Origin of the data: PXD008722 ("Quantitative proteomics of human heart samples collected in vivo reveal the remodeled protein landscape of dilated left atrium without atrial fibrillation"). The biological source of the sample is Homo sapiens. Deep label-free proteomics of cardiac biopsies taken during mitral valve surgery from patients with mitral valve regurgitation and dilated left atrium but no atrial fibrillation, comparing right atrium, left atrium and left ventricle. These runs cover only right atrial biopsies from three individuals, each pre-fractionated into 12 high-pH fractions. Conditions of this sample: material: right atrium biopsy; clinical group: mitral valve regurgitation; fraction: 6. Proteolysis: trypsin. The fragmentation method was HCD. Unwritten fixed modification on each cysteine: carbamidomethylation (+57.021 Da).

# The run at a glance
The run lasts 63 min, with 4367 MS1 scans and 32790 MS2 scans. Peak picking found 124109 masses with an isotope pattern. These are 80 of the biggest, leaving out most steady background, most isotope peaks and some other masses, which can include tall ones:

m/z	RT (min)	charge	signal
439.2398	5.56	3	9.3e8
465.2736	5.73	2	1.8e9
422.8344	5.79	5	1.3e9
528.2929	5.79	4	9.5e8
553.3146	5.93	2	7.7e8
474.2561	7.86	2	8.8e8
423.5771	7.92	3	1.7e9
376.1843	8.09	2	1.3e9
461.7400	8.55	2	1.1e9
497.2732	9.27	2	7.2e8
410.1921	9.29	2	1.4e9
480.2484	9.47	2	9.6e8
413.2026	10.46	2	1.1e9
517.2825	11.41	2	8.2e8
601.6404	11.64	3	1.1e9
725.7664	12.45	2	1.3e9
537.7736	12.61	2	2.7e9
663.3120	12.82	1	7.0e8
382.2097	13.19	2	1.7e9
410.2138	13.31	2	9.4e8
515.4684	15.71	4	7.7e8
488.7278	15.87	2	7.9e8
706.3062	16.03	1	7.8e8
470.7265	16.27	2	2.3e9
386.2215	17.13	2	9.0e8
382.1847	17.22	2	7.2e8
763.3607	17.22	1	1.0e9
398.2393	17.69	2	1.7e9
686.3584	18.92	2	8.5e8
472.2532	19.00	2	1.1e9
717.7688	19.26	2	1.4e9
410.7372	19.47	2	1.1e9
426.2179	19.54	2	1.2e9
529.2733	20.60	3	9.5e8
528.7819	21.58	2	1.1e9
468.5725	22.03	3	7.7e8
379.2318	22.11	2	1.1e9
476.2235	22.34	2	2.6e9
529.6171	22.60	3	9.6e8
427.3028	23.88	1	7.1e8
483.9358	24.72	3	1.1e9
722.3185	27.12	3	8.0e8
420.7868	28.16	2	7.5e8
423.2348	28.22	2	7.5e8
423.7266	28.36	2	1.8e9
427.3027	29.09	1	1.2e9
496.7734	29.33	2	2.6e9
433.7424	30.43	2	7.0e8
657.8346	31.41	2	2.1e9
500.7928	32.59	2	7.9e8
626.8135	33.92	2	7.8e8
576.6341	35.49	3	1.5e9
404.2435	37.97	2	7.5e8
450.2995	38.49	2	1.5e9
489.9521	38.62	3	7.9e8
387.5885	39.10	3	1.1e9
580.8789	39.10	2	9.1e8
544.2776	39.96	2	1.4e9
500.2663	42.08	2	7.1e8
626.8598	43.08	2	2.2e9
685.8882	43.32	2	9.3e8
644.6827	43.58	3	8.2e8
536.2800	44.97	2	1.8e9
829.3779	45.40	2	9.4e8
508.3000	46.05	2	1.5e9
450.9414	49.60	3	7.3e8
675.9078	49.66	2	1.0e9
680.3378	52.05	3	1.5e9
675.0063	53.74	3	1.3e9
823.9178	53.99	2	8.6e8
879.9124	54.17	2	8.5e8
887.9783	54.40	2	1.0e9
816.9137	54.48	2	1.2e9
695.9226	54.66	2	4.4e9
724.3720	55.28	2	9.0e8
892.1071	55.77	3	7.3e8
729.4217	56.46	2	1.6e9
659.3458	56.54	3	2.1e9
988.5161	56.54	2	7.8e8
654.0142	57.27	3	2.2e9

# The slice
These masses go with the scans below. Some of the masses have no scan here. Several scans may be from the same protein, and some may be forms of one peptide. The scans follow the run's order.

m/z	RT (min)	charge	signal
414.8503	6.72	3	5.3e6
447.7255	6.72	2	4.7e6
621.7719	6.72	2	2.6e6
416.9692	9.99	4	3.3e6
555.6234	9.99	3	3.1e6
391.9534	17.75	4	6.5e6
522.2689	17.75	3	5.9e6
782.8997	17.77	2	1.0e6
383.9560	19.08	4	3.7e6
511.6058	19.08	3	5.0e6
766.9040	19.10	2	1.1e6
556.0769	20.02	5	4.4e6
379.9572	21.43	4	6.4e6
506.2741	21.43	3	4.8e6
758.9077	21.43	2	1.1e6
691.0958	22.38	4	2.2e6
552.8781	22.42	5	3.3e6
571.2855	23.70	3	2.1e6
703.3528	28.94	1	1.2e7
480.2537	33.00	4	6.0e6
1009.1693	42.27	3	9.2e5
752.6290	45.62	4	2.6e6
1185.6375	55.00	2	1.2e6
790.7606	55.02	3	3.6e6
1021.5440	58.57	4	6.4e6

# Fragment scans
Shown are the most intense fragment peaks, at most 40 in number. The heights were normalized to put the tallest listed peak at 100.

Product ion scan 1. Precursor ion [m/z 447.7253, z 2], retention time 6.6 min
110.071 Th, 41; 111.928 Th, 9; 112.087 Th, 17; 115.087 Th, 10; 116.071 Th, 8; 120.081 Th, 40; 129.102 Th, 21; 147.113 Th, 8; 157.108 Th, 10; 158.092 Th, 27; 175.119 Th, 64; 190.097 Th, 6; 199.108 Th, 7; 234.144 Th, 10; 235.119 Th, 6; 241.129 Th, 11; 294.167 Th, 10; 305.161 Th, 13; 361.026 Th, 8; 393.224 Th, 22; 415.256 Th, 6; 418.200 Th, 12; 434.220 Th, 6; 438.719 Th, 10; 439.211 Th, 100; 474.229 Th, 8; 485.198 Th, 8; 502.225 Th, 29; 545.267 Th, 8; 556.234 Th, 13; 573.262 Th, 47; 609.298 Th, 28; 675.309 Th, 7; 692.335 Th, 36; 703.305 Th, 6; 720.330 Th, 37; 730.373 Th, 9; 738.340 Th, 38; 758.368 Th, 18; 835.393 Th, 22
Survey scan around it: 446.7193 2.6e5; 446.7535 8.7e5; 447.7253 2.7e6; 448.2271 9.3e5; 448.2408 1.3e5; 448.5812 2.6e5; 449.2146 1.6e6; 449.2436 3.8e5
Ranking: {"RESEAFR": "99%"}
Ion assignments:
110.071 Th, 41 (?); 111.928 Th, 9 (?); 112.087 Th, 17 (R-NH3 immonium); 115.087 Th, 10 (?); 116.071 Th, 8 (?); 120.081 Th, 40 (F immonium); 129.102 Th, 21 (?); 147.113 Th, 8 (?); 157.108 Th, 10 (y1-H2O); 158.092 Th, 27 (y1-NH3); 175.119 Th, 64 (y1); 190.097 Th, 6 (?); 199.108 Th, 7 (?); 234.144 Th, 10 (?); 235.119 Th, 6 (?); 241.129 Th, 11 (?); 294.167 Th, 10 (?); 305.161 Th, 13 (y2-NH3); 361.026 Th, 8 (?); 393.224 Th, 22 (y3); 415.256 Th, 6 (?); 418.200 Th, 12 (?); 434.220 Th, 6 (?); 438.719 Th, 10 (prec-H2O(2+)); 439.211 Th, 100 (prec-NH3(2+)); 474.229 Th, 8 (a4); 485.198 Th, 8 (b4-NH3); 502.225 Th, 29 (b4); 545.267 Th, 8 (a5); 556.234 Th, 13 (b5-NH3); 573.262 Th, 47 (b5); 609.298 Th, 28 (y5); 675.309 Th, 7 (?); 692.335 Th, 36 (a6); 703.305 Th, 6 (b6-NH3); 720.330 Th, 37 (b6); 730.373 Th, 9 (?); 738.340 Th, 38 (y6); 758.368 Th, 18 (?); 835.393 Th, 22 (?)

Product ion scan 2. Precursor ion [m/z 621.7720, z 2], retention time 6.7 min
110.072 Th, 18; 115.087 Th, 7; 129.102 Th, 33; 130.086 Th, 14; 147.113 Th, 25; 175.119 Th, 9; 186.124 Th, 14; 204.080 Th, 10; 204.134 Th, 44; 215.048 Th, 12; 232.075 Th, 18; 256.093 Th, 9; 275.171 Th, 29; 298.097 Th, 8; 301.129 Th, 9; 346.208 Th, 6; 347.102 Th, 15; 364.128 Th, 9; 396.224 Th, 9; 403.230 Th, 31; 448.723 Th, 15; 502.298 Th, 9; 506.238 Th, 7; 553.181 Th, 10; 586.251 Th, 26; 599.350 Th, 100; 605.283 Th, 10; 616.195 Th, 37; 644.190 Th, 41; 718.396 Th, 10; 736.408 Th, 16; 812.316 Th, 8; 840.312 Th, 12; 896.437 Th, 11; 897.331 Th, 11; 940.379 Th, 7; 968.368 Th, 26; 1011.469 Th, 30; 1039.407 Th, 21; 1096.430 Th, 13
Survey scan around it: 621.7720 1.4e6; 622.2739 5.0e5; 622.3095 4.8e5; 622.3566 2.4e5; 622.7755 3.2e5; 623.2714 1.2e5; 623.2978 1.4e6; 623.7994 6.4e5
Ranking: {"ACDCHPVGAAGK": "99%"}
Ion assignments:
110.072 Th, 18 (H immonium); 115.087 Th, 7 (?); 129.102 Th, 33 (y1-H2O); 130.086 Th, 14 (y1-NH3); 147.113 Th, 25 (y1); 175.119 Th, 9 (?); 186.124 Th, 14 (y2-H2O); 204.080 Th, 10 (a2); 204.134 Th, 44 (y2); 215.048 Th, 12 (?); 232.075 Th, 18 (b2); 256.093 Th, 9 (?); 275.171 Th, 29 (y3); 298.097 Th, 8 (int CH); 301.129 Th, 9 (?); 346.208 Th, 6 (y4); 347.102 Th, 15 (b3); 364.128 Th, 9 (?); 396.224 Th, 9 (int PVGAA); 403.230 Th, 31 (y5); 448.723 Th, 15 (y9(2+)); 502.298 Th, 9 (y6); 506.238 Th, 7 (y10(2+)); 553.181 Th, 10 (?); 586.251 Th, 26 (y11(2+)); 599.350 Th, 100 (y7); 605.283 Th, 10 (?); 616.195 Th, 37 (a5); 644.190 Th, 41 (b5); 718.396 Th, 10 (?); 736.408 Th, 16 (y8); 812.316 Th, 8 (a7); 840.312 Th, 12 (b7); 896.437 Th, 11 (y9); 897.331 Th, 11 (b8); 940.379 Th, 7 (a9); 968.368 Th, 26 (b9); 1011.469 Th, 30 (y10); 1039.407 Th, 21 (b10); 1096.430 Th, 13 (b11)

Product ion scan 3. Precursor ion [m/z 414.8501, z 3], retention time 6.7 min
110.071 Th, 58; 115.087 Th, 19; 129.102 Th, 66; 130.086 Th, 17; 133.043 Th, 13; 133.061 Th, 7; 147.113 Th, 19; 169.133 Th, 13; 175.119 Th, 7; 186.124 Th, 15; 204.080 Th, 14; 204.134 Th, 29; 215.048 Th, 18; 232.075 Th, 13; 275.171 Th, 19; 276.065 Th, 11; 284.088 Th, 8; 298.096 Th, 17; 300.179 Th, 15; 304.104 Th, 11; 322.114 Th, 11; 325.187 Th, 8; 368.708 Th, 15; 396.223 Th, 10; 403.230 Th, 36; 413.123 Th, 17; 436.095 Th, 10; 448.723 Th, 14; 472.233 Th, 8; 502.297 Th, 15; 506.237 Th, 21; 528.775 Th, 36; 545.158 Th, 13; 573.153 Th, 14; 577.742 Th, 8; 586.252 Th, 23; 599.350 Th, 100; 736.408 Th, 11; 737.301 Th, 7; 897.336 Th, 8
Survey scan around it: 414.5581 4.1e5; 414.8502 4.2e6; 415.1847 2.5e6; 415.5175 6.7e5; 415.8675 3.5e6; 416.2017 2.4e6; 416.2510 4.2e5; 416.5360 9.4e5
Same neutral mass as scan 2, at another charge and at about the same time. Recurring here: that scan's y3, y5, y6, y7, y8, y9(2+), y10(2+) and y11(2+).
Ranking: {"ACDCHPVGAAGK": "99%"}
Ion assignments:
110.071 Th, 58 (H immonium); 115.087 Th, 19 (?); 129.102 Th, 66 (y1-H2O); 130.086 Th, 17 (y1-NH3); 133.043 Th, 13 (C(cam) immonium); 133.061 Th, 7 (?); 147.113 Th, 19 (y1); 169.133 Th, 13 (?); 175.119 Th, 7 (?); 186.124 Th, 15 (y2-H2O); 204.080 Th, 14 (a2); 204.134 Th, 29 (y2); 215.048 Th, 18 (?); 232.075 Th, 13 (b2); 275.171 Th, 19 (y3); 276.065 Th, 11 (int CD); 284.088 Th, 8 (?); 298.096 Th, 17 (int CH); 300.179 Th, 15 (y7(2+)); 304.104 Th, 11 (?); 322.114 Th, 11 (?); 325.187 Th, 8 (int PVGA); 368.708 Th, 15 (y8(2+)); 396.223 Th, 10 (int PVGAA); 403.230 Th, 36 (y5); 413.123 Th, 17 (int DCH); 436.095 Th, 10 (int CDC); 448.723 Th, 14 (y9(2+)); 472.233 Th, 8 (?); 502.297 Th, 15 (y6); 506.237 Th, 21 (y10(2+)); 528.775 Th, 36 (?); 545.158 Th, 13 (?); 573.153 Th, 14 (int CDCH); 577.742 Th, 8 (y11-NH3(2+)); 586.252 Th, 23 (y11(2+)); 599.350 Th, 100 (y7); 736.408 Th, 11 (y8); 737.301 Th, 7 (?); 897.336 Th, 8 (b8)

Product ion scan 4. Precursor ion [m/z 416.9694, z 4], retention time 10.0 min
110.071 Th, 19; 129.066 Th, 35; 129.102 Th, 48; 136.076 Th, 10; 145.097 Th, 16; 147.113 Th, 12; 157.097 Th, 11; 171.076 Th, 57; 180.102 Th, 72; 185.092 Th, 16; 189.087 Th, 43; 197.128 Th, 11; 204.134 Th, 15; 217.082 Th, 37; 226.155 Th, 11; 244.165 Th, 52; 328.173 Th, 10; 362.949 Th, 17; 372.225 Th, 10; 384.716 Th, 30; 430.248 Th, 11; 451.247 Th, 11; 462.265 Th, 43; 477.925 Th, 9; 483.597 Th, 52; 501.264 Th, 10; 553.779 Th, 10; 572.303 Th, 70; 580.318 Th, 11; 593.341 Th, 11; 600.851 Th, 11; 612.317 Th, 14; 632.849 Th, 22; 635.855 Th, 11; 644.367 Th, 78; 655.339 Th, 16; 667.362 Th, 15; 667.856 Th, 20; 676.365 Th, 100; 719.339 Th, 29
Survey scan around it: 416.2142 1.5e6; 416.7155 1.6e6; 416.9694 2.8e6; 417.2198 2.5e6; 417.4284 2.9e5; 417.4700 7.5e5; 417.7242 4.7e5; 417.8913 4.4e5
Ranking: {"TDPSVRPM(ox)HERVPK": "90%"}
Ion assignments:
110.071 Th, 19 (H immonium); 129.066 Th, 35 (?); 129.102 Th, 48 (y1-H2O); 136.076 Th, 10 (?); 145.097 Th, 16 (?); 147.113 Th, 12 (y1); 157.097 Th, 11 (?); 171.076 Th, 57 (?); 180.102 Th, 72 (?); 185.092 Th, 16 (?); 189.087 Th, 43 (a2); 197.128 Th, 11 (?); 204.134 Th, 15 (?); 217.082 Th, 37 (b2); 226.155 Th, 11 (y2-H2O); 244.165 Th, 52 (y2); 328.173 Th, 10 (?); 362.949 Th, 17 (y12(4+)); 372.225 Th, 10 (?); 384.716 Th, 30 (?); 430.248 Th, 11 (?); 451.247 Th, 11 (y11(3+)); 462.265 Th, 43 (?); 477.925 Th, 9 (?); 483.597 Th, 52 (y12(3+)); 501.264 Th, 10 (?); 553.779 Th, 10 (?); 572.303 Th, 70 (?); 580.318 Th, 11 (?); 593.341 Th, 11 (?); 600.851 Th, 11 (y10-CH4SO(2+)); 612.317 Th, 14 (?); 632.849 Th, 22 (y10(2+)); 635.855 Th, 11 (?); 644.367 Th, 78 (y11-CH4SO(2+)); 655.339 Th, 16 (?); 667.362 Th, 15 (y11-H2O(2+)); 667.856 Th, 20 (y11-NH3(2+)); 676.365 Th, 100 (y11(2+)); 719.339 Th, 29 (?)

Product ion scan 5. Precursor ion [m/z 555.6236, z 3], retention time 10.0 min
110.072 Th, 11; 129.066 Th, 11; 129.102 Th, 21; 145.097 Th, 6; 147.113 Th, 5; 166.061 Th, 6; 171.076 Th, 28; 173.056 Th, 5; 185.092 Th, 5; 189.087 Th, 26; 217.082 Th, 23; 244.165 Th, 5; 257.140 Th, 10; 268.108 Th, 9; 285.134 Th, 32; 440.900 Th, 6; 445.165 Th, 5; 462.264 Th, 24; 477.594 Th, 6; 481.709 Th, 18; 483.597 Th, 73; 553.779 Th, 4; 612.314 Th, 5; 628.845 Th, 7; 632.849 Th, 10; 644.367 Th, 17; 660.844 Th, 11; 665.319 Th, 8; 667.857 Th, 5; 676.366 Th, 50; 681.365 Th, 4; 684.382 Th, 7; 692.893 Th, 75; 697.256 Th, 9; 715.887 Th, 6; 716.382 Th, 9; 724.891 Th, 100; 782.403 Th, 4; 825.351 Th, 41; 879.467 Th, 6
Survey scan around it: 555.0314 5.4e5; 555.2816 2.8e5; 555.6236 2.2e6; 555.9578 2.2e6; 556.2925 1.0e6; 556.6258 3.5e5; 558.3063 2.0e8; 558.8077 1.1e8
The same neutral mass as scan 4, at another charge and at about the same time. Recurring here: that scan's b2, y1, y2, y10(2+), y11(2+) and y12(3+).
Ranking: {"TDPSVRPM(ox)HERVPK": "90%"}
Ion assignments:
110.072 Th, 11 (H immonium); 129.066 Th, 11 (?); 129.102 Th, 21 (y1-H2O); 145.097 Th, 6 (?); 147.113 Th, 5 (y1); 166.061 Th, 6 (?); 171.076 Th, 28 (?); 173.056 Th, 5 (?); 185.092 Th, 5 (?); 189.087 Th, 26 (a2); 217.082 Th, 23 (b2); 244.165 Th, 5 (y2); 257.140 Th, 10 (?); 268.108 Th, 9 (?); 285.134 Th, 32 (?); 440.900 Th, 6 (?); 445.165 Th, 5 (?); 462.264 Th, 24 (?); 477.594 Th, 6 (?); 481.709 Th, 18 (?); 483.597 Th, 73 (y12(3+)); 553.779 Th, 4 (?); 612.314 Th, 5 (?); 628.845 Th, 7 (?); 632.849 Th, 10 (y10(2+)); 644.367 Th, 17 (y11-CH4SO(2+)); 660.844 Th, 11 (?); 665.319 Th, 8 (?); 667.857 Th, 5 (y11-NH3(2+)); 676.366 Th, 50 (y11(2+)); 681.365 Th, 4 (?); 684.382 Th, 7 (?); 692.893 Th, 75 (y12-CH4SO(2+)); 697.256 Th, 9 (?); 715.887 Th, 6 (y12-H2O(2+)); 716.382 Th, 9 (y12-NH3(2+)); 724.891 Th, 100 (y12(2+)); 782.403 Th, 4 (y13(2+)); 825.351 Th, 41 (?); 879.467 Th, 6 (?)

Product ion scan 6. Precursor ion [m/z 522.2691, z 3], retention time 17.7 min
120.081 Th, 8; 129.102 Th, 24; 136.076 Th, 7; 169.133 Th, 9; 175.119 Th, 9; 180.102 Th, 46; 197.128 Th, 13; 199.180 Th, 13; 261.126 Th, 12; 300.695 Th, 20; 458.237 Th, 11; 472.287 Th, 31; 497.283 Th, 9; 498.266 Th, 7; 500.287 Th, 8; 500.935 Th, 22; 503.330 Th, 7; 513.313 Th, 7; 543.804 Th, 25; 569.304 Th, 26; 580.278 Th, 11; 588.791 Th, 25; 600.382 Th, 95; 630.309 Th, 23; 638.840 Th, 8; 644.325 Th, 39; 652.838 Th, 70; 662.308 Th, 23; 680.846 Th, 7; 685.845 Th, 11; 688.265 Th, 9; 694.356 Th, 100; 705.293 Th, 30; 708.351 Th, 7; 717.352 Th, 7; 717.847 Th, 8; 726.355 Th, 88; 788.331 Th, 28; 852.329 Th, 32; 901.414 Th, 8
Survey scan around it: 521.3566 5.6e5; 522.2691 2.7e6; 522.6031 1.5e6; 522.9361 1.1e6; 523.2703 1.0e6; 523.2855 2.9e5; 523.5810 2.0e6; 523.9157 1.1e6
Ranking: {"IM(ox)W(diox)SQRDPSLRK": "90%"}
Ion assignments:
120.081 Th, 8 (?); 129.102 Th, 24 (y1-H2O); 136.076 Th, 7 (?); 169.133 Th, 9 (?); 175.119 Th, 9 (?); 180.102 Th, 46 (?); 197.128 Th, 13 (b2-CH4SO); 199.180 Th, 13 (?); 261.126 Th, 12 (b2); 300.695 Th, 20 (y5(2+)); 458.237 Th, 11 (?); 472.287 Th, 31 (?); 497.283 Th, 9 (?); 498.266 Th, 7 (?); 500.287 Th, 8 (y8(2+)); 500.935 Th, 22 (prec-CH4SO(3+)); 503.330 Th, 7 (y4); 513.313 Th, 7 (?); 543.804 Th, 25 (y9(2+)); 569.304 Th, 26 (?); 580.278 Th, 11 (?); 588.791 Th, 25 (?); 600.382 Th, 95 (y5); 630.309 Th, 23 (?); 638.840 Th, 8 (?); 644.325 Th, 39 (y10-NH3(2+)); 652.838 Th, 70 (y10(2+)); 662.308 Th, 23 (?); 680.846 Th, 7 (?); 685.845 Th, 11 (?); 688.265 Th, 9 (?); 694.356 Th, 100 (y11-CH4SO(2+)); 705.293 Th, 30 (?); 708.351 Th, 7 (?); 717.352 Th, 7 (y11-H2O(2+)); 717.847 Th, 8 (y11-NH3(2+)); 726.355 Th, 88 (y11(2+)); 788.331 Th, 28 (?); 852.329 Th, 32 (?); 901.414 Th, 8 (b7-CH4SO)

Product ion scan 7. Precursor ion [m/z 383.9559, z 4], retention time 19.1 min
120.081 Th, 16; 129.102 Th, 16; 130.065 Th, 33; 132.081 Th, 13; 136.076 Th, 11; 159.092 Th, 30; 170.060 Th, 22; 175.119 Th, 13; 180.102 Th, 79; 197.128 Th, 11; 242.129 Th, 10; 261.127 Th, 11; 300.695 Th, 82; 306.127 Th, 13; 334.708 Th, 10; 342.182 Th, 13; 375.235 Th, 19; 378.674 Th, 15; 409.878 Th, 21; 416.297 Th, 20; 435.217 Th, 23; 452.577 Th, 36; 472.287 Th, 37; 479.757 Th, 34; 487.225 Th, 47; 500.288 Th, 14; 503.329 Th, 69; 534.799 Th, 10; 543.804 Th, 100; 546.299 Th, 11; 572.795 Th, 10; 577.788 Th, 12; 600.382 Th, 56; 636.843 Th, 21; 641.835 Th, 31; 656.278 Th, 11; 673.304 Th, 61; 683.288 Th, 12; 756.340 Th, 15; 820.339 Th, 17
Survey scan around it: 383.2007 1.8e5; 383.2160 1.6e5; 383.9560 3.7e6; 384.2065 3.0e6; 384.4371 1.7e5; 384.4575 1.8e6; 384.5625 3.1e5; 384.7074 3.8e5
Against scan 6, this peptide measures about 31.99 Da lighter. Shared peaks include scan 6's b2, y4, y5, y5(2+), y8(2+) and y9(2+). Moved by the same mass, divided by the ion's charge: scan 6's y10(2+) to 636.843.
Ranking: {"IM(ox)WSQRDPSLRK": "99%"}
Ion assignments:
120.081 Th, 16 (?); 129.102 Th, 16 (y1-H2O); 130.065 Th, 33 (?); 132.081 Th, 13 (?); 136.076 Th, 11 (?); 159.092 Th, 30 (W immonium); 170.060 Th, 22 (?); 175.119 Th, 13 (?); 180.102 Th, 79 (?); 197.128 Th, 11 (b2-CH4SO); 242.129 Th, 10 (?); 261.127 Th, 11 (b2); 300.695 Th, 82 (y5(2+)); 306.127 Th, 13 (?); 334.708 Th, 10 (?); 342.182 Th, 13 (?); 375.235 Th, 19 (?); 378.674 Th, 15 (?); 409.878 Th, 21 (?); 416.297 Th, 20 (y3); 435.217 Th, 23 (?); 452.577 Th, 36 (?); 472.287 Th, 37 (?); 479.757 Th, 34 (?); 487.225 Th, 47 (int SQRD); 500.288 Th, 14 (y8(2+)); 503.329 Th, 69 (y4); 534.799 Th, 10 (y9-H2O(2+)); 543.804 Th, 100 (y9(2+)); 546.299 Th, 11 (?); 572.795 Th, 10 (?); 577.788 Th, 12 (?); 600.382 Th, 56 (y5); 636.843 Th, 21 (y10(2+)); 641.835 Th, 31 (?); 656.278 Th, 11 (?); 673.304 Th, 61 (?); 683.288 Th, 12 (?); 756.340 Th, 15 (?); 820.339 Th, 17 (?)

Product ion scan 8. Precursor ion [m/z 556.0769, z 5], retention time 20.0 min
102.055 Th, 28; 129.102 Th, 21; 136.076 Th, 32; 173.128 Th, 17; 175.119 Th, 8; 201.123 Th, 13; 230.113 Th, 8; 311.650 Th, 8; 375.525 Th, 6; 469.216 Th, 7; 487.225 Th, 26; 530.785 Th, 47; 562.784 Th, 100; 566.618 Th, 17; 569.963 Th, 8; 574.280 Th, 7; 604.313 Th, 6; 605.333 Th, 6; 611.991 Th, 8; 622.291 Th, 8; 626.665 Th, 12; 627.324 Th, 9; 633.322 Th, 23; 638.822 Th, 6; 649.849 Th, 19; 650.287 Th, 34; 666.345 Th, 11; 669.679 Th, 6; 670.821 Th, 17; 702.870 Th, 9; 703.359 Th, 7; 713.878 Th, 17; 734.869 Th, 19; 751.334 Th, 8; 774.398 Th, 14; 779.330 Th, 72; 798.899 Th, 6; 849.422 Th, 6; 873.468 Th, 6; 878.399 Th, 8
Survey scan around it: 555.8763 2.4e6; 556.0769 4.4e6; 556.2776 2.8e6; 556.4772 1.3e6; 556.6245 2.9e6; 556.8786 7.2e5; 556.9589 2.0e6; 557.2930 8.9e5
Ranking: {"NRESYEVSLTQKTDPSVRPM(ox)HER with an M+1 precursor": "90%"}
Ion assignments:
102.055 Th, 28 (E immonium); 129.102 Th, 21 (?); 136.076 Th, 32 (Y immonium); 173.128 Th, 17 (int SL-CO); 175.119 Th, 8 (y1); 201.123 Th, 13 (int SL); 230.113 Th, 8 (int TQ); 311.650 Th, 8 (?); 375.525 Th, 6 (y9(3+)); 469.216 Th, 7 (b4-H2O); 487.225 Th, 26 (b4); 530.785 Th, 47 (y9-CH4SO(2+)); 562.784 Th, 100 (y9(2+)); 566.618 Th, 17 (y14(3+)); 569.963 Th, 8 (?); 574.280 Th, 7 (?); 604.313 Th, 6 (y15(3+)); 605.333 Th, 6 (?); 611.991 Th, 8 (?); 622.291 Th, 8 (a5); 626.665 Th, 12 (?); 627.324 Th, 9 (?); 633.322 Th, 23 (y16(3+)); 638.822 Th, 6 (y11-CH4SO(2+)); 649.849 Th, 19 (?); 650.287 Th, 34 (b5); 666.345 Th, 11 (y17(3+)); 669.679 Th, 6 (?); 670.821 Th, 17 (y11(2+)); 702.870 Th, 9 (y12-CH4SO(2+)); 703.359 Th, 7 (?); 713.878 Th, 17 (?); 734.869 Th, 19 (y12(2+)); 751.334 Th, 8 (a6); 774.398 Th, 14 (?); 779.330 Th, 72 (b6); 798.899 Th, 6 (y13(2+)); 849.422 Th, 6 (y14(2+)); 873.468 Th, 6 (?); 878.399 Th, 8 (b7)

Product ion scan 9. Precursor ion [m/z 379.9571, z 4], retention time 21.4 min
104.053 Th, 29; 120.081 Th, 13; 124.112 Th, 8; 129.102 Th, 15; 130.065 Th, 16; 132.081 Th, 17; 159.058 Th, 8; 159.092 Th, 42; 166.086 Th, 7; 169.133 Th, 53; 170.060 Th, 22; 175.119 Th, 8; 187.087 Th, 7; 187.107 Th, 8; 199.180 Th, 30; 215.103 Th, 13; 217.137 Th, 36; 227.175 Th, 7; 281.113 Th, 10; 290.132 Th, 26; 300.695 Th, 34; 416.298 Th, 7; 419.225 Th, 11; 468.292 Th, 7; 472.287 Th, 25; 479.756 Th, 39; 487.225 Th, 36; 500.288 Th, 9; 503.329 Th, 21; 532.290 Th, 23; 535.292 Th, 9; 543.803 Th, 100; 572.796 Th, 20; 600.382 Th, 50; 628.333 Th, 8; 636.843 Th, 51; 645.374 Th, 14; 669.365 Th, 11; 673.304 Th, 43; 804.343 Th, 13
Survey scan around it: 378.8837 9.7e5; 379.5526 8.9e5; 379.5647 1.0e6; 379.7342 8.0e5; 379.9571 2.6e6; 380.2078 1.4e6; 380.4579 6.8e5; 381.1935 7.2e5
Against scan 7, this peptide measures about 16.00 Da lighter. Shared peaks include scan 7's y3, y4, y5, y5(2+), y8(2+), y9(2+) and y10(2+).
Ranking: {"IMWSQRDPSLRK": "99%"}
Ion assignments:
104.053 Th, 29 (M immonium); 120.081 Th, 13 (?); 124.112 Th, 8 (?); 129.102 Th, 15 (y1-H2O); 130.065 Th, 16 (?); 132.081 Th, 17 (?); 159.058 Th, 8 (?); 159.092 Th, 42 (W immonium); 166.086 Th, 7 (?); 169.133 Th, 53 (?); 170.060 Th, 22 (?); 175.119 Th, 8 (?); 187.087 Th, 7 (?); 187.107 Th, 8 (?); 199.180 Th, 30 (?); 215.103 Th, 13 (?); 217.137 Th, 36 (a2); 227.175 Th, 7 (?); 281.113 Th, 10 (?); 290.132 Th, 26 (?); 300.695 Th, 34 (y5(2+)); 416.298 Th, 7 (y3); 419.225 Th, 11 (?); 468.292 Th, 7 (?); 472.287 Th, 25 (?); 479.756 Th, 39 (?); 487.225 Th, 36 (int SQRD); 500.288 Th, 9 (y8(2+)); 503.329 Th, 21 (y4); 532.290 Th, 23 (?); 535.292 Th, 9 (y9-NH3(2+)); 543.803 Th, 100 (y9(2+)); 572.796 Th, 20 (?); 600.382 Th, 50 (y5); 628.333 Th, 8 (y10-NH3(2+)); 636.843 Th, 51 (y10(2+)); 645.374 Th, 14 (?); 669.365 Th, 11 (?); 673.304 Th, 43 (?); 804.343 Th, 13 (?)

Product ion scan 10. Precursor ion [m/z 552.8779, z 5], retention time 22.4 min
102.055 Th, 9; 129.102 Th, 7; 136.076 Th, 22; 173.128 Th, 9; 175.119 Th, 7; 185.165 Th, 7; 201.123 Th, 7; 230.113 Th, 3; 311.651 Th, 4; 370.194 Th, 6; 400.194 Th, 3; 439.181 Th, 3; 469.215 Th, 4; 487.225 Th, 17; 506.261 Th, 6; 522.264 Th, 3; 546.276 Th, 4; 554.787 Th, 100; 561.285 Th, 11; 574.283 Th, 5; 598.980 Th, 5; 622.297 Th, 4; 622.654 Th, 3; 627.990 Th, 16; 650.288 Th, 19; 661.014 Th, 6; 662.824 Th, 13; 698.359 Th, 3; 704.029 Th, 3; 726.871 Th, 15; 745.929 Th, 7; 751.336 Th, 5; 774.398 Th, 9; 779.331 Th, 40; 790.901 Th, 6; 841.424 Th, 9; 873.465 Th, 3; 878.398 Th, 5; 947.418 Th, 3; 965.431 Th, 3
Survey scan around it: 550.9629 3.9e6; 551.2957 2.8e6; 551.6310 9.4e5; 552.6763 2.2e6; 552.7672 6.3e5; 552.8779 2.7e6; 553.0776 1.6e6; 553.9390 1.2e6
Ranking: {"NRESYEVSLTQKTDPSVRPMHER with an M+1 precursor": "99%"}
Ion assignments:
102.055 Th, 9 (E immonium); 129.102 Th, 7 (?); 136.076 Th, 22 (Y immonium); 173.128 Th, 9 (int SL-CO); 175.119 Th, 7 (y1); 185.165 Th, 7 (?); 201.123 Th, 7 (int SL); 230.113 Th, 3 (int TQ); 311.651 Th, 4 (?); 370.194 Th, 6 (y9(3+)); 400.194 Th, 3 (b3); 439.181 Th, 3 (?); 469.215 Th, 4 (b4-H2O); 487.225 Th, 17 (b4); 506.261 Th, 6 (y8(2+)); 522.264 Th, 3 (int RPMH); 546.276 Th, 4 (y9-NH3(2+)); 554.787 Th, 100 (y9(2+)); 561.285 Th, 11 (y14(3+)); 574.283 Th, 5 (?); 598.980 Th, 5 (y15(3+)); 622.297 Th, 4 (a5); 622.654 Th, 3 (?); 627.990 Th, 16 (y16(3+)); 650.288 Th, 19 (b5); 661.014 Th, 6 (y17(3+)); 662.824 Th, 13 (y11(2+)); 698.359 Th, 3 (?); 704.029 Th, 3 (y18(3+)); 726.871 Th, 15 (y12(2+)); 745.929 Th, 7 (?); 751.336 Th, 5 (a6); 774.398 Th, 9 (?); 779.331 Th, 40 (b6); 790.901 Th, 6 (y13(2+)); 841.424 Th, 9 (y14(2+)); 873.465 Th, 3 (?); 878.398 Th, 5 (b7); 947.418 Th, 3 (b8-H2O); 965.431 Th, 3 (b8)

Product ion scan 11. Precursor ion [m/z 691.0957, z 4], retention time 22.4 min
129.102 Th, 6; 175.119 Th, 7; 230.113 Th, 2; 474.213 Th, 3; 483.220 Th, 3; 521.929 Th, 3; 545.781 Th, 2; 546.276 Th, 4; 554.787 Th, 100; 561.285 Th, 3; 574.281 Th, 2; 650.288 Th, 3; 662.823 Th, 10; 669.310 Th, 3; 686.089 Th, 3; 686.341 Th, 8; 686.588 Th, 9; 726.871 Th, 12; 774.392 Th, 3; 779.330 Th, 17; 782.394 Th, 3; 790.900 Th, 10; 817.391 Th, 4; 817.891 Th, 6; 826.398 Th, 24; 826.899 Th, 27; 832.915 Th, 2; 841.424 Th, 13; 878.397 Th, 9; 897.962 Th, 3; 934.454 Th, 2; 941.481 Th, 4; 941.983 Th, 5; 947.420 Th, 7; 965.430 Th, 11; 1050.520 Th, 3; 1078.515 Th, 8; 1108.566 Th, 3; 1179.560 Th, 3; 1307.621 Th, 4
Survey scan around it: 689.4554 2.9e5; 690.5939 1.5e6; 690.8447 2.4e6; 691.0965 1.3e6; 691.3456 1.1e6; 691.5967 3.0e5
Ranking: {"NRESYEVSLTQKTDPSVRPMHER with an M+2 precursor": "99%"}
Ion assignments:
129.102 Th, 6 (?); 175.119 Th, 7 (y1); 230.113 Th, 2 (int TQ); 474.213 Th, 3 (b8-H2O(2+)); 483.220 Th, 3 (b8(2+)); 521.929 Th, 3 (?); 545.781 Th, 2 (y9-H2O(2+)); 546.276 Th, 4 (y9-NH3(2+)); 554.787 Th, 100 (y9(2+)); 561.285 Th, 3 (y14(3+)); 574.281 Th, 2 (?); 650.288 Th, 3 (b5); 662.823 Th, 10 (y11(2+)); 669.310 Th, 3 (y5); 686.089 Th, 3 (prec-H2O(4+)); 686.341 Th, 8 (prec-NH3(4+)); 686.588 Th, 9 (prec-NH3(4+)+i); 726.871 Th, 12 (y12(2+)); 774.392 Th, 3 (?); 779.330 Th, 17 (b6); 782.394 Th, 3 (y13-NH3(2+)); 790.900 Th, 10 (y13(2+)); 817.391 Th, 4 (b14-H2O(2+)); 817.891 Th, 6 (b14-NH3(2+)); 826.398 Th, 24 (b14(2+)); 826.899 Th, 27 (b14(2+)+i); 832.915 Th, 2 (y14-NH3(2+)); 841.424 Th, 13 (y14(2+)); 878.397 Th, 9 (b7); 897.962 Th, 3 (y15(2+)); 934.454 Th, 2 (?); 941.481 Th, 4 (y16(2+)); 941.983 Th, 5 (y16(2+)+i); 947.420 Th, 7 (b8-H2O); 965.430 Th, 11 (b8); 1050.520 Th, 3 (a9); 1078.515 Th, 8 (b9); 1108.566 Th, 3 (y9); 1179.560 Th, 3 (b10); 1307.621 Th, 4 (b11)

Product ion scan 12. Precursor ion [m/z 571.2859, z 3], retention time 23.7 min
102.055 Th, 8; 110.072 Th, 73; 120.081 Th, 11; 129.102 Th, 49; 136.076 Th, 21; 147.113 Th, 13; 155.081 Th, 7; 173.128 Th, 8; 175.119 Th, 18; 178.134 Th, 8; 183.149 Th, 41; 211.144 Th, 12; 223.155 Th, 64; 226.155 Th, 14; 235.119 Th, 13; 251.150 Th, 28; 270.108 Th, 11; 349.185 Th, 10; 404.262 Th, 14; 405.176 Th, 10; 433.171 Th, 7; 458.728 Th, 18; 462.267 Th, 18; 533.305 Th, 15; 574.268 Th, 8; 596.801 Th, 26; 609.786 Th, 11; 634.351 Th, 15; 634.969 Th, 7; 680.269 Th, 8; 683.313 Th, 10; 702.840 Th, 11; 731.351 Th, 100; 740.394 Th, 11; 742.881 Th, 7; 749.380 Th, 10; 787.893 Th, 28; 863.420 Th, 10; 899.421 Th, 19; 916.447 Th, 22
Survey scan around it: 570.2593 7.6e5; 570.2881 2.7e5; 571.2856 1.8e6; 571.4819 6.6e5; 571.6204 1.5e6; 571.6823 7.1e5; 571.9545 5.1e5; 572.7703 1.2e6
Ranking: {"HIGPDYIPTEEERR": "99%"}
Ion assignments:
102.055 Th, 8 (E immonium); 110.072 Th, 73 (H immonium); 120.081 Th, 11 (?); 129.102 Th, 49 (?); 136.076 Th, 21 (Y immonium); 147.113 Th, 13 (?); 155.081 Th, 7 (int GP); 173.128 Th, 8 (?); 175.119 Th, 18 (y1); 178.134 Th, 8 (?); 183.149 Th, 41 (int IP-CO); 211.144 Th, 12 (int IP); 223.155 Th, 64 (a2); 226.155 Th, 14 (?); 235.119 Th, 13 (?); 251.150 Th, 28 (b2); 270.108 Th, 11 (int GPD); 349.185 Th, 10 (?); 404.262 Th, 14 (?); 405.176 Th, 10 (?); 433.171 Th, 7 (int GPDY); 458.728 Th, 18 (y7(2+)); 462.267 Th, 18 (?); 533.305 Th, 15 (?); 574.268 Th, 8 (?); 596.801 Th, 26 (y9(2+)); 609.786 Th, 11 (?); 634.351 Th, 15 (?); 634.969 Th, 7 (?); 680.269 Th, 8 (?); 683.313 Th, 10 (b6); 702.840 Th, 11 (y11(2+)); 731.351 Th, 100 (y12(2+)); 740.394 Th, 11 (?); 742.881 Th, 7 (?); 749.380 Th, 10 (?); 787.893 Th, 28 (y13(2+)); 863.420 Th, 10 (?); 899.421 Th, 19 (y7-NH3); 916.447 Th, 22 (y7)

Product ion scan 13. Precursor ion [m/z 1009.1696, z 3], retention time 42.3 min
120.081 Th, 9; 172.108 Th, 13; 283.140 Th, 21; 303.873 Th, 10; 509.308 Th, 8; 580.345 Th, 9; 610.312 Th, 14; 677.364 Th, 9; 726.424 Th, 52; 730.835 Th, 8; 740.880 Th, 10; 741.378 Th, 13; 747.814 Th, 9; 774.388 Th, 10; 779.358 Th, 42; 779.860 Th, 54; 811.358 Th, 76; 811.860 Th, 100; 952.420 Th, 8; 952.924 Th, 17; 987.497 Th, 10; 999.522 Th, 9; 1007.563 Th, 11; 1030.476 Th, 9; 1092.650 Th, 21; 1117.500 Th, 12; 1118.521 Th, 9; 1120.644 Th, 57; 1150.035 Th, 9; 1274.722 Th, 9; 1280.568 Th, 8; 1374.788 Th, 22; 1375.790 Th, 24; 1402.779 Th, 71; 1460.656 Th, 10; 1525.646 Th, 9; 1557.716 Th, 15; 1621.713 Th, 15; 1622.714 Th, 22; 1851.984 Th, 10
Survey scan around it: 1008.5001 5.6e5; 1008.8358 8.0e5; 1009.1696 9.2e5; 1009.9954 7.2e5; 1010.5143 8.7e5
Ranking: {"VRLQTQPPSLPGQPPM(ox)YSGTFDCFRK with an M+2 precursor": "80%"}
Ion assignments:
120.081 Th, 9 (b2-NH3(2+)); 172.108 Th, 13 (?); 283.140 Th, 21 (int PGQ); 303.873 Th, 10 (?); 509.308 Th, 8 (?); 580.345 Th, 9 (?); 610.312 Th, 14 (y4); 677.364 Th, 9 (?); 726.424 Th, 52 (b6); 730.835 Th, 8 (?); 740.880 Th, 10 (?); 741.378 Th, 13 (?); 747.814 Th, 9 (?); 774.388 Th, 10 (?); 779.358 Th, 42 (y13-CH4SO(2+)); 779.860 Th, 54 (y13-CH4SO(2+)+i); 811.358 Th, 76 (y13(2+)); 811.860 Th, 100 (y13(2+)+i); 952.420 Th, 8 (y16(2+)); 952.924 Th, 17 (y16(2+)+i); 987.497 Th, 10 (?); 999.522 Th, 9 (?); 1007.563 Th, 11 (b9); 1030.476 Th, 9 (y8); 1092.650 Th, 21 (a10); 1117.500 Th, 12 (y9); 1118.521 Th, 9 (?); 1120.644 Th, 57 (b10); 1150.035 Th, 9 (?); 1274.722 Th, 9 (b12); 1280.568 Th, 8 (y10); 1374.788 Th, 22 (a13); 1375.790 Th, 24 (a13+i); 1402.779 Th, 71 (b13); 1460.656 Th, 10 (y12-CH4SO); 1525.646 Th, 9 (?); 1557.716 Th, 15 (y13-CH4SO); 1621.713 Th, 15 (y13); 1622.714 Th, 22 (y13+i); 1851.984 Th, 10 (?)

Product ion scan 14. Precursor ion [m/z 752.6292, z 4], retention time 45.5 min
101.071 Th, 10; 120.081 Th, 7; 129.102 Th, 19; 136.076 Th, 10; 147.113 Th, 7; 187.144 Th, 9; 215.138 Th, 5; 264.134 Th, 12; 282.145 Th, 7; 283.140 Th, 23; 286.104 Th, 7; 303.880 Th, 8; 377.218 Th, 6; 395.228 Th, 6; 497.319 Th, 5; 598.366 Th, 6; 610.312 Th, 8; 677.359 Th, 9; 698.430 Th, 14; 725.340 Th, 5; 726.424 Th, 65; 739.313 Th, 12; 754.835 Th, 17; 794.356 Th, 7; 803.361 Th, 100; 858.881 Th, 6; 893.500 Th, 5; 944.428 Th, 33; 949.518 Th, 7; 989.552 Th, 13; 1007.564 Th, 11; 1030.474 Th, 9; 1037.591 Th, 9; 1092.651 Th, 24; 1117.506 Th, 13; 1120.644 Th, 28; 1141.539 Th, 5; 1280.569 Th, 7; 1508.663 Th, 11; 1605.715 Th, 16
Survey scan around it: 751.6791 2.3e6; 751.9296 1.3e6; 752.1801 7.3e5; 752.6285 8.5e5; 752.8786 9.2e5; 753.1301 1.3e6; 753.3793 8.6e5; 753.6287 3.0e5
Ranking: {"VRLQTQPPSLPGQPPMYSGTFDCFRK": "99%"}
Ion assignments:
101.071 Th, 10 (Q immonium); 120.081 Th, 7 (b2-NH3(2+)); 129.102 Th, 19 (y1-H2O); 136.076 Th, 10 (Y immonium); 147.113 Th, 7 (y1); 187.144 Th, 9 (?); 215.138 Th, 5 (?); 264.134 Th, 12 (int PPS-H2O); 282.145 Th, 7 (int PPS); 283.140 Th, 23 (int PGQ); 286.104 Th, 7 (?); 303.880 Th, 8 (?); 377.218 Th, 6 (?); 395.228 Th, 6 (int PPSL); 497.319 Th, 5 (b4); 598.366 Th, 6 (b5); 610.312 Th, 8 (y4); 677.359 Th, 9 (?); 698.430 Th, 14 (a6); 725.340 Th, 5 (y5); 726.424 Th, 65 (b6); 739.313 Th, 12 (?); 754.835 Th, 17 (y12(2+)); 794.356 Th, 7 (y13-H2O(2+)); 803.361 Th, 100 (y13(2+)); 858.881 Th, 6 (y14-NH3(2+)); 893.500 Th, 5 (?); 944.428 Th, 33 (y16(2+)); 949.518 Th, 7 (?); 989.552 Th, 13 (b9-H2O); 1007.564 Th, 11 (b9); 1030.474 Th, 9 (y8); 1037.591 Th, 9 (?); 1092.651 Th, 24 (a10); 1117.506 Th, 13 (y9); 1120.644 Th, 28 (b10); 1141.539 Th, 5 (y20(2+)); 1280.569 Th, 7 (y10); 1508.663 Th, 11 (y12); 1605.715 Th, 16 (y13)

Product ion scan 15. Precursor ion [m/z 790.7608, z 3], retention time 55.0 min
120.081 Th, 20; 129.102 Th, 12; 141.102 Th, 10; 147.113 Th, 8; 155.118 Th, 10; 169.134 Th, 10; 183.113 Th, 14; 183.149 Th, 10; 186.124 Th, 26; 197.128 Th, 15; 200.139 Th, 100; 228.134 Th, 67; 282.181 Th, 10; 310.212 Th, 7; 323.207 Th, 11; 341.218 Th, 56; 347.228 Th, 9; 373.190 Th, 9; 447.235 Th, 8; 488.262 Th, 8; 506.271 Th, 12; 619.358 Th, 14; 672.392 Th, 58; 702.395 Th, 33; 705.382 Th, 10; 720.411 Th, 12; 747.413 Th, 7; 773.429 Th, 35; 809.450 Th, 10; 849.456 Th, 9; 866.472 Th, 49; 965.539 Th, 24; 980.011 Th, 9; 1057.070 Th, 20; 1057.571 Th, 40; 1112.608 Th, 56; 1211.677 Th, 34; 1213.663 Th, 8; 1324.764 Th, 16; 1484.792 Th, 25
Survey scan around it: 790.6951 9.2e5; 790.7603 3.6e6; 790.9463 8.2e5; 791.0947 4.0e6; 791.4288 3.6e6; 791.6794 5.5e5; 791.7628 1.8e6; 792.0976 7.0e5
Ranking: {"NLLAGGFGGVCLVFVGHPLDTVK": "99%"}
Ion assignments:
120.081 Th, 20 (F immonium); 129.102 Th, 12 (y1-H2O); 141.102 Th, 10 (?); 147.113 Th, 8 (y1); 155.118 Th, 10 (?); 169.134 Th, 10 (?); 183.113 Th, 14 (?); 183.149 Th, 10 (?); 186.124 Th, 26 (?); 197.128 Th, 15 (?); 200.139 Th, 100 (a2); 228.134 Th, 67 (b2); 282.181 Th, 10 (?); 310.212 Th, 7 (?); 323.207 Th, 11 (b3-H2O); 341.218 Th, 56 (b3); 347.228 Th, 9 (y3); 373.190 Th, 9 (int VCL); 447.235 Th, 8 (?); 488.262 Th, 8 (?); 506.271 Th, 12 (?); 619.358 Th, 14 (?); 672.392 Th, 58 (y6); 702.395 Th, 33 (?); 705.382 Th, 10 (?); 720.411 Th, 12 (?); 747.413 Th, 7 (?); 773.429 Th, 35 (?); 809.450 Th, 10 (y7); 849.456 Th, 9 (y16(2+)); 866.472 Th, 49 (y8); 965.539 Th, 24 (y9); 980.011 Th, 9 (y19(2+)); 1057.070 Th, 20 (?); 1057.571 Th, 40 (?); 1112.608 Th, 56 (y10); 1211.677 Th, 34 (y11); 1213.663 Th, 8 (?); 1324.764 Th, 16 (y12); 1484.792 Th, 25 (y13)

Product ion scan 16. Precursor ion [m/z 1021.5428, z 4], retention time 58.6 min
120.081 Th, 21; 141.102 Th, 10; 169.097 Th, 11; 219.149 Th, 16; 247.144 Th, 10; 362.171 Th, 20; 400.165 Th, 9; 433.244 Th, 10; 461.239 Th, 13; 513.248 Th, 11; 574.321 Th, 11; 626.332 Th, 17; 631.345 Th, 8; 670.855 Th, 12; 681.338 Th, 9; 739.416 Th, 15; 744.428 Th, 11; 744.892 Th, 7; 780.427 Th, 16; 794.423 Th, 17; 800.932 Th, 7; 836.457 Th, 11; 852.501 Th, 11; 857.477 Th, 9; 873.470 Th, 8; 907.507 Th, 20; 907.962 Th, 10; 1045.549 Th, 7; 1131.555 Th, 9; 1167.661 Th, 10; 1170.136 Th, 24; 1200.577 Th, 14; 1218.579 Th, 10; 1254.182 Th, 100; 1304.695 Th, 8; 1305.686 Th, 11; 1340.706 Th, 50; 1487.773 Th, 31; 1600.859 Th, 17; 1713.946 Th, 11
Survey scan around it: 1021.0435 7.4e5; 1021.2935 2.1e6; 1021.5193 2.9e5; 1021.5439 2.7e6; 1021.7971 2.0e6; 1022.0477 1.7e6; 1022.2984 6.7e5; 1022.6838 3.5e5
Ranking: no confident match

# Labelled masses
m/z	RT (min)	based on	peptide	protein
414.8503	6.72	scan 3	ACDCHPVGAAGK	NTN1 (or a close relative)
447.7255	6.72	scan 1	RESEAFR	MYOM1
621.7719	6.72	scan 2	ACDCHPVGAAGK	NTN1 (or a close relative)
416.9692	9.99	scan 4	TDPSVRPM(ox)HERVPK	OCIAD1
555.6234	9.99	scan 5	TDPSVRPM(ox)HERVPK	OCIAD1
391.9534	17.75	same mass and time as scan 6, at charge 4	IM(ox)W(diox)SQRDPSLRK	PABPC4 (or a close relative)
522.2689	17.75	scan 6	IM(ox)W(diox)SQRDPSLRK	PABPC4 (or a close relative)
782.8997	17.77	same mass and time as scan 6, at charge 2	IM(ox)W(diox)SQRDPSLRK	PABPC4 (or a close relative)
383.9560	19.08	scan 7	IM(ox)WSQRDPSLRK	PABPC4 (or a close relative)
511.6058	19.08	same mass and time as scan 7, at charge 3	IM(ox)WSQRDPSLRK	PABPC4 (or a close relative)
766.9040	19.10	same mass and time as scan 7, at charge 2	IM(ox)WSQRDPSLRK	PABPC4 (or a close relative)
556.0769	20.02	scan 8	NRESYEVSLTQKTDPSVRPM(ox)HER with an M+1 precursor	OCIAD1
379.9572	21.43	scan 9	IMWSQRDPSLRK	PABPC4 (or a close relative)
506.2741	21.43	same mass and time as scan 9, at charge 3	IMWSQRDPSLRK	PABPC4 (or a close relative)
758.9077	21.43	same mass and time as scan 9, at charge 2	IMWSQRDPSLRK	PABPC4 (or a close relative)
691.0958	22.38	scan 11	NRESYEVSLTQKTDPSVRPMHER with an M+2 precursor	OCIAD1
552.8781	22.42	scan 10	NRESYEVSLTQKTDPSVRPMHER with an M+1 precursor	OCIAD1
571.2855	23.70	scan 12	HIGPDYIPTEEERR	OCIAD1
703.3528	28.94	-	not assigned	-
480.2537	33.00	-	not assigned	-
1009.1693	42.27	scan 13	VRLQTQPPSLPGQPPM(ox)YSGTFDCFRK with an M+2 precursor (uncertain)	SLC25A20, if the peptide is right
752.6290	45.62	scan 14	VRLQTQPPSLPGQPPMYSGTFDCFRK	SLC25A20
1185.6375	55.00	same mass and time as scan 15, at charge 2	NLLAGGFGGVCLVFVGHPLDTVK	SLC25A20
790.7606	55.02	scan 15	NLLAGGFGGVCLVFVGHPLDTVK	SLC25A20
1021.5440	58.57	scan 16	not assigned	-

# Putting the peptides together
- Scans 4, 5, 8, 10, 11 and 12: 3 peptides of OCIA domain-containing protein 1 (OCIAD1, Q9NX40). These scans cover residues 20-33 and 206-231 of its 245 residues.
- Scans 14 and 15: 2 peptides of Mitochondrial carnitine/acylcarnitine carrier protein (SLC25A20, O43772). These scans cover residues 13-61 of its 301 residues. Scan 13 may belong here too.